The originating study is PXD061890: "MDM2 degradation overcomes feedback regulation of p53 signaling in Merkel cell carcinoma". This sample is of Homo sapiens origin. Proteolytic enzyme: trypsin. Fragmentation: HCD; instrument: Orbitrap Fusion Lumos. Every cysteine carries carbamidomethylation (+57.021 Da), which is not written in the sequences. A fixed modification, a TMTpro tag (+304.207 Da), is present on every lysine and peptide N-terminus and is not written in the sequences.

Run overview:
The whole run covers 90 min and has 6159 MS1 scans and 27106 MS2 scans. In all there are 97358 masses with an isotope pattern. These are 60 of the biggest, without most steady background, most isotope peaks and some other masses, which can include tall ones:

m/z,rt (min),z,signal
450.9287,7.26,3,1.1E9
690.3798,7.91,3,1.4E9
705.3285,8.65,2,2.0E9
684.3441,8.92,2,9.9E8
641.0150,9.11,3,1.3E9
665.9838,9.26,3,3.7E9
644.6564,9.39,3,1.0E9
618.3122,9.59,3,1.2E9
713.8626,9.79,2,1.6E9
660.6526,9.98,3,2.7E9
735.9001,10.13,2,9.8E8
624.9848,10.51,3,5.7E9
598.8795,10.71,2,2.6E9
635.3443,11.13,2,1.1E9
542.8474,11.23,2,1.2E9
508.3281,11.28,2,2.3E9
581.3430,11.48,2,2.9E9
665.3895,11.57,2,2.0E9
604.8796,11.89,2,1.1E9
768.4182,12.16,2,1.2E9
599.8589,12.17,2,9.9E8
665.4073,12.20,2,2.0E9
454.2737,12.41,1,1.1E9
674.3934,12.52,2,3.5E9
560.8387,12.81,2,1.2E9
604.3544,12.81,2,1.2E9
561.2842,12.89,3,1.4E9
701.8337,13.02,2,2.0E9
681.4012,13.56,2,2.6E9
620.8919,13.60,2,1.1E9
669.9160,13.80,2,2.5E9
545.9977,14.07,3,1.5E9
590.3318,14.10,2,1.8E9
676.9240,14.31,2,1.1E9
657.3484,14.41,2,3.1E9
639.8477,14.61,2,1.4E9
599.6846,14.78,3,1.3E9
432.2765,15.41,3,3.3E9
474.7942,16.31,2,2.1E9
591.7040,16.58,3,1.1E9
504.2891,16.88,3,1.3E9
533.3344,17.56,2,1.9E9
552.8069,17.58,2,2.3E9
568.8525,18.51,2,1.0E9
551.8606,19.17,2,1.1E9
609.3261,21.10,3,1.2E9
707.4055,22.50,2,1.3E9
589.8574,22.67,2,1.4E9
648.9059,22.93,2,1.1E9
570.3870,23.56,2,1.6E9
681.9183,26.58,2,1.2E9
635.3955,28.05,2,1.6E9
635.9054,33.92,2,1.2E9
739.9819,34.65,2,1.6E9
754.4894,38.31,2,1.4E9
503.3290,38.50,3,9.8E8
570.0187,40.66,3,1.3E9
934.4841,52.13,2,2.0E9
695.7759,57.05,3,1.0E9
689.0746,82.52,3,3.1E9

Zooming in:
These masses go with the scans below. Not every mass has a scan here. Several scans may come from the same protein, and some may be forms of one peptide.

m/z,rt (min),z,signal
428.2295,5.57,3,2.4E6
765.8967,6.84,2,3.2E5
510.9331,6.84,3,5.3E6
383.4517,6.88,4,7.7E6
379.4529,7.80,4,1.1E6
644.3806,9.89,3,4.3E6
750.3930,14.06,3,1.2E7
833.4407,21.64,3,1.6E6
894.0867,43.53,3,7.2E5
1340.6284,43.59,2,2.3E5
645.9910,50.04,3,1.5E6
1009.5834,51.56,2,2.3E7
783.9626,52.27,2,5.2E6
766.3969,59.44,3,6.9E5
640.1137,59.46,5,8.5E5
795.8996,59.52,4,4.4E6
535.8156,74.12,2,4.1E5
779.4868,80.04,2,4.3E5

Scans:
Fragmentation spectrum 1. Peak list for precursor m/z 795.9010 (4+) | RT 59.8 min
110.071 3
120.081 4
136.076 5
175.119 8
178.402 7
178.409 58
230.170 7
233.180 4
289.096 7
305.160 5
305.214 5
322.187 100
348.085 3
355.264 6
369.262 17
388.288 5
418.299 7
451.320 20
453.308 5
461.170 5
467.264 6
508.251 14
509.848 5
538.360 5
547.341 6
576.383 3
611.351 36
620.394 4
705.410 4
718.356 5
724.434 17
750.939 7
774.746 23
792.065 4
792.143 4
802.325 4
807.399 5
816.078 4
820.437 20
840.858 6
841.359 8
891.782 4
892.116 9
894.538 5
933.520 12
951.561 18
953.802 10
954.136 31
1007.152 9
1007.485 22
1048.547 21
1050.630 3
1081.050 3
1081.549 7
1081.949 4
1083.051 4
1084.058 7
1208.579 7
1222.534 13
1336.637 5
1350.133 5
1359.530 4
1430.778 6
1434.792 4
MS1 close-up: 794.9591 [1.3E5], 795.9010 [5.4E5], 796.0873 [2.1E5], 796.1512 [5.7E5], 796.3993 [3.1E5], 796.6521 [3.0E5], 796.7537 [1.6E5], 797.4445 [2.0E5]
Explained peaks: 175.119: y1 +R, 322.187: y2 +F, 508.251: y4 +AD, 807.399: y7 +ALD, 840.858: y14^2+, 1081.949: y18^2+, 1222.534: y21^2+ +PAL, 369.262: b1^2+ +K, 453.308: b3^2+ +PA, 509.848: b4^2+ +L, 538.360: b5^2+ +G, 750.939: b8^2+ +FYD, 305.160: y2-17, 718.356: y6-18, 120.081: imm F, 136.076: imm Y, 305.214: intact tag, 841.359: y14^2+ 13C
Call: KPALGFYDTSEENYQALDADFR + a sodium ion in place of a proton (+21.982 Da) (site open) - 40%

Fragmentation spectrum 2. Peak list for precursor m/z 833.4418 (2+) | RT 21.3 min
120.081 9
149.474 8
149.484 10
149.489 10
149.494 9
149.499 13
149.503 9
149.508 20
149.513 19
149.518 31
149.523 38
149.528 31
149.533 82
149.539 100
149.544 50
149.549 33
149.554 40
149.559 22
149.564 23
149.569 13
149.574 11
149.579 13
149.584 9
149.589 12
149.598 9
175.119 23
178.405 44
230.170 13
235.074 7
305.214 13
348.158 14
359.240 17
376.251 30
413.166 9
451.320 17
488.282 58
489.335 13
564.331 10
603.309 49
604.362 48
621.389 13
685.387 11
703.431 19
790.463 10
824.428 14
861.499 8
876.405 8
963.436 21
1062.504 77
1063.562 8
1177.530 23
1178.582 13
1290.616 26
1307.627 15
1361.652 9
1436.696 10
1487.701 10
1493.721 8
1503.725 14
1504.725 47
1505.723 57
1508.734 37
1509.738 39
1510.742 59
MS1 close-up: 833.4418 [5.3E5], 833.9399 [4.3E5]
Explained peaks: 175.119: y1 +R, 359.240: y3 +IA, 488.282: y4 +E, 603.309: y5 +D, 876.405: y8 +ASD, 963.436: y9 +S, 1062.504: y10 +V, 1177.530: y11 +D, 1290.616: y12 +L, 376.251: b1 +A, 489.335: b2 +L, 604.362: b3 +D, 703.431: b4 +V, 790.463: b5 +S, 861.499: b6 +A, 1063.562: b8 +SD, 1178.582: b9 +D, 1307.627: b10 +E, 824.428: precursor-18^2+, 305.214: intact tag
Call: ALDVSASDDEIAR - 90%

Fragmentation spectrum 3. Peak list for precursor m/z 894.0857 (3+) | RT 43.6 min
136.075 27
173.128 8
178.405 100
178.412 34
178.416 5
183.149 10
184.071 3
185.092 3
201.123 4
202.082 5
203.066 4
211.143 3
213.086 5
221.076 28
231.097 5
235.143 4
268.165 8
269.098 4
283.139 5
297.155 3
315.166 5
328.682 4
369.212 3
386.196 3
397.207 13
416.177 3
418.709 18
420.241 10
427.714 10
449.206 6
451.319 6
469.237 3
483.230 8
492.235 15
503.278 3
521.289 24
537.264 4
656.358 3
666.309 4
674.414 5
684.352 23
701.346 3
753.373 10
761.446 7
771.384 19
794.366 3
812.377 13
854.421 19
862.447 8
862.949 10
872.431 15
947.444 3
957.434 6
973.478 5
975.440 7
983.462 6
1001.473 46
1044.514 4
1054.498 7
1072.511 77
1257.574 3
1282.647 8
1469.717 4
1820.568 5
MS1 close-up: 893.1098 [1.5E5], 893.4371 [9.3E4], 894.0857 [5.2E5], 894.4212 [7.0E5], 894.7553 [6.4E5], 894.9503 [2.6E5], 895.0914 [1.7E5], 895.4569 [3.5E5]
Explained peaks: 221.076: y2 +SD, 420.241: b1 +D, 521.289: b2 +T, 684.352: b3 +Y, 771.384: b4 +S, 872.431: b5 +T, 1001.473: b6 +E, 1072.511: b7 +A, 1282.647: b9 +PL, 203.066: y2-18, 503.278: b2-18, 753.373: b4-18, 854.421: b5-18, 983.462: b6-18, 1054.498: b7-18, 656.358: a3, 973.478: a6, 1044.514: a7, 173.128: int SI-28, 183.149: int PL-28, 184.071: int NS-18, 201.123: int SI, 202.082: int NS, 211.143: int PL, 213.086: int TE-18, 231.097: int TE, 268.165: int PLG, 297.155: int NSI-18, 315.166: int NSI, 397.207: int PLGE, 416.177: int GTEQ, 136.075: imm Y
Call: DTYSTEAPLGEGTEQYVNSISD - 90%

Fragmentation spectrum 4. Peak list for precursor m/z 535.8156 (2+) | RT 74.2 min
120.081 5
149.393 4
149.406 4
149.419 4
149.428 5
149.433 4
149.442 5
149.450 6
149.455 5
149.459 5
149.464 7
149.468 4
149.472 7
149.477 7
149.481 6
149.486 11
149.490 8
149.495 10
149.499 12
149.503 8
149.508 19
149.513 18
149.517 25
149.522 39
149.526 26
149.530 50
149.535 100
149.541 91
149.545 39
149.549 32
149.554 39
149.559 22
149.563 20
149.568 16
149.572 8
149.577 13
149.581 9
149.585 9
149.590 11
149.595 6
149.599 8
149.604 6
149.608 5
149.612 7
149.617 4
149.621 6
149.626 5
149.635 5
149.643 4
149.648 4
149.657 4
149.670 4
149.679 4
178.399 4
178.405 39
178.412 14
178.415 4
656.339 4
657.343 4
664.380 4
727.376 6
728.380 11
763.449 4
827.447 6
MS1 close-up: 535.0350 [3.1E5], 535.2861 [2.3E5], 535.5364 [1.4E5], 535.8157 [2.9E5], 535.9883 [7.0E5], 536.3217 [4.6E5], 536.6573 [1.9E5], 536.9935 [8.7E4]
Explained peaks: none made
Call: no confident match

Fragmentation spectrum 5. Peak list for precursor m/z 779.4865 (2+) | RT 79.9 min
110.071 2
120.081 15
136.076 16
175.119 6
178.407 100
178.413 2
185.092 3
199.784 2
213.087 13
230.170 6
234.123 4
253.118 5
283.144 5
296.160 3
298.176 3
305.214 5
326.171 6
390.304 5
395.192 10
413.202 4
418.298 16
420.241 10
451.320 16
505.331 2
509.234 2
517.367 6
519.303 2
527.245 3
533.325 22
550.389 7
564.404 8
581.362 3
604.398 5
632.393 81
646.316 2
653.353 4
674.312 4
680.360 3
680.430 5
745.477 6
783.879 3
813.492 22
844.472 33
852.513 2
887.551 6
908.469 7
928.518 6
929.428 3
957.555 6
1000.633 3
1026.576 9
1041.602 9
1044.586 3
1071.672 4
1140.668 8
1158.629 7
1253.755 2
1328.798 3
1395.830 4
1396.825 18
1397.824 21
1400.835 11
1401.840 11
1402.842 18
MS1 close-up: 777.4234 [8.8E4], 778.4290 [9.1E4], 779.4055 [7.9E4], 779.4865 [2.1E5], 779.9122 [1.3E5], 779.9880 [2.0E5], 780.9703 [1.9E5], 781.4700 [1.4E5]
Explained peaks: 175.119: y1 +R, 813.492: y8, 928.518: y9 +D, 1041.602: y10 +L, 1140.668: y11 +V, 418.298: b1 +L, 517.367: b2 +V, 745.477: b4 +LD, 887.551: b6 +AA, 1000.633: b7 +L, 1071.672: b8 +A, 390.304: a1, 305.214: intact tag
Call: LVLDAALALQAR - 99%

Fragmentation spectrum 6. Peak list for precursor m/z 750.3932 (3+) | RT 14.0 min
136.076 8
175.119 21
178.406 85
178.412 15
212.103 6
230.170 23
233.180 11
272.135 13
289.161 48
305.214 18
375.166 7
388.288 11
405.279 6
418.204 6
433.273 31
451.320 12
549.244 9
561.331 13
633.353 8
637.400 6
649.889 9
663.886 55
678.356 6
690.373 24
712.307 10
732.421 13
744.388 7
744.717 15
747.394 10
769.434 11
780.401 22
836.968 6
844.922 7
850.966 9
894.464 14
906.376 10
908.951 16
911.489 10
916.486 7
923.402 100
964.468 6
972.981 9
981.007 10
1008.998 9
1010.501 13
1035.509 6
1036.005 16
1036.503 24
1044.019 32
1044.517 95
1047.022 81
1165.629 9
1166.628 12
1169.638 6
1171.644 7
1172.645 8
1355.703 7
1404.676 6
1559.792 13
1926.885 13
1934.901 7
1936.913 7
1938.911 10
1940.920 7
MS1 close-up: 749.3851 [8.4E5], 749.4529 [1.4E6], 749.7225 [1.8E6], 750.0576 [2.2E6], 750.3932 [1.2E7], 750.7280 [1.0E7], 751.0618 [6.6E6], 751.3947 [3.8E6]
Explained peaks: 175.119: y1 +R, 289.161: y2 +N, 418.204: y3 +E, 549.244: y4 +M, 712.307: y5 +Y, 923.402: y7 +PN, 1355.703: y8 +K, 678.356: y8^2+, 1559.792: y10 +GF, 780.401: y10^2+, 844.922: y11^2+ +E, 908.951: y12^2+ +Q, 433.273: b1 +Q, 561.331: b2 +Q, 690.373: b3 +E, 747.394: b4 +G, 894.464: b5 +F, 663.886: b6^2+ +K, 769.434: b8^2+ +PN, 850.966: b9^2+ +Y, 916.486: b10^2+ +M, 981.007: b11^2+ +E, 272.135: y2-17, 906.376: y7-17, 405.279: a1, 744.388: precursor-18^3+, 744.717: precursor-17^3+, 212.103: int PN, 375.166: int PNY, 637.400: int GFK, 136.076: imm Y, 305.214: intact tag
Call: QQEGFKPNYMENR - 99%

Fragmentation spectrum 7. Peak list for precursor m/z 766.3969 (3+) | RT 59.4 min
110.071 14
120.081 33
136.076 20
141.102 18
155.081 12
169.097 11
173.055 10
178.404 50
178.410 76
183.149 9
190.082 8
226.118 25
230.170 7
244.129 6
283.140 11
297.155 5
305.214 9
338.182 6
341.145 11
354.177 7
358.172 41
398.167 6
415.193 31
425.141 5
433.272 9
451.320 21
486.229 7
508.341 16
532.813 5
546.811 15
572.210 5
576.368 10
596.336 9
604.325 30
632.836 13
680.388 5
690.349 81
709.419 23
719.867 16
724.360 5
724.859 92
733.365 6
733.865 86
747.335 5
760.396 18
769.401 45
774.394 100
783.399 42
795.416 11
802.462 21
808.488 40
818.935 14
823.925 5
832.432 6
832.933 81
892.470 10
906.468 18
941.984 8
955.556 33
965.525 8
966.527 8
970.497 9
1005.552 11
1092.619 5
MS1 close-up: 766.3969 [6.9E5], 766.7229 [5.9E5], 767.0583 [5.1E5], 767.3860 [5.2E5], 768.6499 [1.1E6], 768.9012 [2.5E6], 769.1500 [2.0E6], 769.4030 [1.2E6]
Explained peaks: 190.082: y2 +GN, 358.172: y4 +PA, 415.193: y5 +G, 486.229: y6 +A, 433.272: b1 +Q, 596.336: b2 +Y, 709.419: b3 +L, 808.488: b4 +V, 955.556: b5 +F, 1092.619: b6 +H, 546.811: b6^2+, 604.325: b7^2+ +D, 632.836: b8^2+ +G, 690.349: b9^2+ +D, 733.865: b10^2+ +S, 783.399: b11^2+ +V, 832.933: b12^2+ +V, 906.468: b13^2+ +F, 941.984: b14^2+ +A, 970.497: b15^2+ +G, 173.055: y2-17, 341.145: y4-17, 398.167: y5-17, 724.859: b10-18^2+, 774.394: b11-18^2+, 823.925: b12-18^2+, 141.102: int PA-28, 155.081: int GP, 169.097: int PA, 226.118: int AGP, 283.140: int GPAG, 297.155: int AGPA, 425.141: int HDGD, 110.071: imm H, 120.081: imm F, 136.076: imm Y, 305.214: intact tag
Call: QYLVFHDGDSVVFAGPAGN - 90%

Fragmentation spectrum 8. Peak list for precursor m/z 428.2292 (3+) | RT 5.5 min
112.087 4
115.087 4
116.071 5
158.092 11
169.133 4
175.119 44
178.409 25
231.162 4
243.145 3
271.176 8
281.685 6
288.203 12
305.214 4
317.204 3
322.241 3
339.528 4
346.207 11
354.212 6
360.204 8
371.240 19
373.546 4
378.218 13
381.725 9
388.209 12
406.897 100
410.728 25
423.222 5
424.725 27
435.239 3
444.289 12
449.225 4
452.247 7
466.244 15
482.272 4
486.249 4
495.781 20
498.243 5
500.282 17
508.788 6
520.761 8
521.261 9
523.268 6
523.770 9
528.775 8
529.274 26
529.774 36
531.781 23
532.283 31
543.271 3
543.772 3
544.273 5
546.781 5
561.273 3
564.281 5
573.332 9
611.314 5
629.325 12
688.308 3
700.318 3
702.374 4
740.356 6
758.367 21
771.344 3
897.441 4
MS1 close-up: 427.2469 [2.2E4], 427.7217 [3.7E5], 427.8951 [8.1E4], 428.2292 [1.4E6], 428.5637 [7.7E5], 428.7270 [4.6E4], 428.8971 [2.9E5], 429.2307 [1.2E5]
Explained peaks: 175.119: y1 +R, 288.203: y2 +I, 435.239: y3 +M[Oxidation], 564.281: y4 +E, 231.162: b1^2+ +R, 360.204: b3^2+ +EE, 424.725: b4^2+ +E, 498.243: b5^2+ +M[Oxidation], 158.092: y1-17, 271.176: y2-17, 371.240: y3-64, 500.282: y4-64, 629.325: y5-64, 758.367: y6-64, 573.332: b2-17, 702.374: b3-17, 406.897: precursor-64^3+, 112.087: imm R-17, 305.214: intact tag
Call: REEEM[Oxidation]IR - 99%

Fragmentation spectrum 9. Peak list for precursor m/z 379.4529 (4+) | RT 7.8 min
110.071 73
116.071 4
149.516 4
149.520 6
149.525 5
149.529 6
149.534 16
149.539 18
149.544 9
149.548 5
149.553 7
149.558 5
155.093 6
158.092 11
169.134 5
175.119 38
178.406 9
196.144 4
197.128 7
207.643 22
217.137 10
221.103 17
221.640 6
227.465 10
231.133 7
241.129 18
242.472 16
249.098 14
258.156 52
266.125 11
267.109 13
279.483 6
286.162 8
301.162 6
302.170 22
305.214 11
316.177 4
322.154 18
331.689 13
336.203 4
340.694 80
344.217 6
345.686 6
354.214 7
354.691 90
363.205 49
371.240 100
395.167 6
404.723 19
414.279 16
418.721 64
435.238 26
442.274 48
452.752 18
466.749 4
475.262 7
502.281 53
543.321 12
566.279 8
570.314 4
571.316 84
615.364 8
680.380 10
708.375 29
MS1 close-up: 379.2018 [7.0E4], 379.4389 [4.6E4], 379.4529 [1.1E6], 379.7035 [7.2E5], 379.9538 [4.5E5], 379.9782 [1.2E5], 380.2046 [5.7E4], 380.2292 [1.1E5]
Explained peaks: 175.119: y1 +R, 322.154: y2 +M[Oxidation], 435.238: y3 +L, 566.279: y4 +M, 442.274: b1 +H, 221.640: b1^2+, 571.316: b2 +E, 286.162: b2^2+, 708.375: b3 +H, 354.691: b3^2+, 418.721: b4^2+ +Q, 279.483: b4^3+, 475.262: b5^2+ +L, 158.092: y1-17, 258.156: y2-64, 371.240: y3-64, 502.281: y4-64, 615.364: y5-64, 345.686: b3-18^2+, 466.749: b5-17^2+, 414.279: a1, 543.321: a2, 680.380: a3, 249.098: int EH-18, 266.125: int HQ, 267.109: int EH, 395.167: int EHQ, 110.071: imm H, 305.214: intact tag
Call: HEHQLMLM[Oxidation]R - 98%

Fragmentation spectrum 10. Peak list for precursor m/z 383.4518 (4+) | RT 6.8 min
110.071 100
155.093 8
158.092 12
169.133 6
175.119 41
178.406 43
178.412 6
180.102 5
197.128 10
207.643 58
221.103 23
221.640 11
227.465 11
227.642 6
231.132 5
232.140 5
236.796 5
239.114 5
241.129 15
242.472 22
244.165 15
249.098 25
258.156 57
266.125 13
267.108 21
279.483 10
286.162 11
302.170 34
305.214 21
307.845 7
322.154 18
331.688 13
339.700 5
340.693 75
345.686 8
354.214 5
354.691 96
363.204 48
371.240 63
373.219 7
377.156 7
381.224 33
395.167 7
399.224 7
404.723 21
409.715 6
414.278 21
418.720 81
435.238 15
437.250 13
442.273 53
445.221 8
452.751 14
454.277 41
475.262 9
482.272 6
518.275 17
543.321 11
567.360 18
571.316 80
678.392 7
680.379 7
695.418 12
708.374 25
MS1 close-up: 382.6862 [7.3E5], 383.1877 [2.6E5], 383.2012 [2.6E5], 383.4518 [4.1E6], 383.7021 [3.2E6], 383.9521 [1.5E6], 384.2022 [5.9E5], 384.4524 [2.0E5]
Compared with scan 9, the neutral mass is about 16.00 Da heavier. Recurring here: that scan's b3, b3^2+, b4^2+, b4^3+, b5^2+, y1, y2 and y3.
Explained peaks: 175.119: y1 +R, 322.154: y2 +M[Oxidation], 435.238: y3 +L, 442.273: b1 +H, 221.640: b1^2+, 571.316: b2 +E, 286.162: b2^2+, 708.374: b3 +H, 354.691: b3^2+, 236.796: b3^3+, 418.720: b4^2+ +Q, 279.483: b4^3+, 475.262: b5^2+ +L, 158.092: y1-17, 258.156: y2-64, 371.240: y3-64, 518.275: y4-64, 345.686: b3-18^2+, 409.715: b4-18^2+, 414.278: a1, 543.321: a2, 680.379: a3, 239.114: int EH-28, 249.098: int EH-18, 266.125: int HQ, 267.108: int EH, 377.156: int EHQ-18, 395.167: int EHQ, 110.071: imm H, 305.214: intact tag
Call: HEHQLM[Oxidation]LM[Oxidation]R - 99%

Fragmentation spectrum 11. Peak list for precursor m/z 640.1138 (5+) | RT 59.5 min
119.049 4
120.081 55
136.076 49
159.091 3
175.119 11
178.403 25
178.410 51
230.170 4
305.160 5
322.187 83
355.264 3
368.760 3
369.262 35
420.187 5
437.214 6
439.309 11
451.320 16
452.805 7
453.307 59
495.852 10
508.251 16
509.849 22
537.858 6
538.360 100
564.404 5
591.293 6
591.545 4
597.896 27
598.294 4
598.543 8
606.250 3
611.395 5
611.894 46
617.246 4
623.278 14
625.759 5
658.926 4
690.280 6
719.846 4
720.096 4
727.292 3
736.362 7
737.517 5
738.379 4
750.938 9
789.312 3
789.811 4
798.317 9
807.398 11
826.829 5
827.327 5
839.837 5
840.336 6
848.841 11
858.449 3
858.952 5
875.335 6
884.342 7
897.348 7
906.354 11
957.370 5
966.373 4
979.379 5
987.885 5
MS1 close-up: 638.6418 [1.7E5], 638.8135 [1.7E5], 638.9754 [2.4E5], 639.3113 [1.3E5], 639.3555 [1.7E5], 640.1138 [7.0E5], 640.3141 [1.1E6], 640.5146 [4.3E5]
Explained peaks: 175.119: y1 +R, 322.187: y2 +F, 437.214: y3 +D, 508.251: y4 +A, 623.278: y5 +D, 736.362: y6 +L, 807.398: y7 +A, 690.280: y11^2+, 798.317: y13^2+ +SE, 848.841: y14^2+ +T, 906.354: y15^2+ +D, 987.885: y16^2+ +Y, 737.517: b1 +K, 369.262: b1^2+, 453.307: b3^2+ +PA, 509.849: b4^2+ +L, 538.360: b5^2+ +G, 611.894: b6^2+ +F, 750.938: b8^2+ +YD, 305.160: y2-17, 420.187: y3-17, 606.250: y5-17, 789.312: y13-18^2+, 789.811: y13-17^2+, 839.837: y14-18^2+, 840.336: y14-17^2+, 897.348: y15-18^2+, 979.379: y16-17^2+, 120.081: imm F, 136.076: imm Y
Call: KPALGFYDTSEENYQALDADFR with a calcium ion in place of two protons (+37.947 Da); the site is not settled - 90%

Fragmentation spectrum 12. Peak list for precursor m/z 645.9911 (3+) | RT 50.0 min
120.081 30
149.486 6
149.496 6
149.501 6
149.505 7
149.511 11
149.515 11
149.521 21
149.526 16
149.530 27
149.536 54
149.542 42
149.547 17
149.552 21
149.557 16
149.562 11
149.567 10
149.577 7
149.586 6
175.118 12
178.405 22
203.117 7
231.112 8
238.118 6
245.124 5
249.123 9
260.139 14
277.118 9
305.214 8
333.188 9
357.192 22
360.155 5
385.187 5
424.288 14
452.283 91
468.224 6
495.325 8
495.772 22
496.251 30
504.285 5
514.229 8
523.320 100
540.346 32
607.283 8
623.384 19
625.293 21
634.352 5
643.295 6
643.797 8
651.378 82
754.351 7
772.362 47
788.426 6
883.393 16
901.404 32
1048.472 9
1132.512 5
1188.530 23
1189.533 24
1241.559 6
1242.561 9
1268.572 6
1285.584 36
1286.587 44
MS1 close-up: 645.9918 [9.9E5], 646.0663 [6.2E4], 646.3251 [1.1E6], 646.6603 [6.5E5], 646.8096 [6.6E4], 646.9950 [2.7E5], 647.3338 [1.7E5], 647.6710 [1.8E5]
Explained peaks: none made
Call: no reliable match

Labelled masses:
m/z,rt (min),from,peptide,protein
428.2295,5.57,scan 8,REEEM[Oxidation]IR,PSPC1
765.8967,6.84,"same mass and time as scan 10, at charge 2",HEHQLM[Oxidation]LM[Oxidation]R,PSPC1
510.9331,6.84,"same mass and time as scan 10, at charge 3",HEHQLM[Oxidation]LM[Oxidation]R,PSPC1
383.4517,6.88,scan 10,HEHQLM[Oxidation]LM[Oxidation]R,PSPC1
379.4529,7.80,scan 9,HEHQLMLM[Oxidation]R,PSPC1
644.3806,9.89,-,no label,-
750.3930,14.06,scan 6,QQEGFKPNYMENR,PSPC1
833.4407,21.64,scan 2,ALDVSASDDEIAR,APEH
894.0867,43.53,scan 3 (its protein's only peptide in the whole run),DTYSTEAPLGEGTEQYVNSISD,SENP6 (rests on one peptide)
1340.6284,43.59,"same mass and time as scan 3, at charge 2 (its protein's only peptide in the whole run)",DTYSTEAPLGEGTEQYVNSISD,SENP6 (rests on one peptide)
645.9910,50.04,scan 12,no label,-
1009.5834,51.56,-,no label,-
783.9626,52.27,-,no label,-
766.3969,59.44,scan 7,QYLVFHDGDSVVFAGPAGN,APEH
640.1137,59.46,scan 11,"KPALGFYDTSEENYQALDADFR and a calcium ion in place of two protons (+37.947 Da), position not fixed by the fragments",CDC5L
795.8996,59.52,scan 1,"KPALGFYDTSEENYQALDADFR, carrying a sodium ion in place of a proton (+21.982 Da) at an undetermined site (only a guess)","CDC5L, if the peptide is right"
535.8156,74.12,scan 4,no label,-
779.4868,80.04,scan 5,LVLDAALALQAR,ALG2

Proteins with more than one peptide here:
- Scans 2 and 7: 2 peptides of Acylamino-acid-releasing enzyme (APEH, P13798). These scans cover residues 66-84 and 181-193 of its 732 residues.
- Scans 6, 8, 9 and 10: 3 peptides of Paraspeckle component 1 (PSPC1, Q8WXF1). These scans cover residues 313-321, 359-365 and 375-387 of its 523 residues.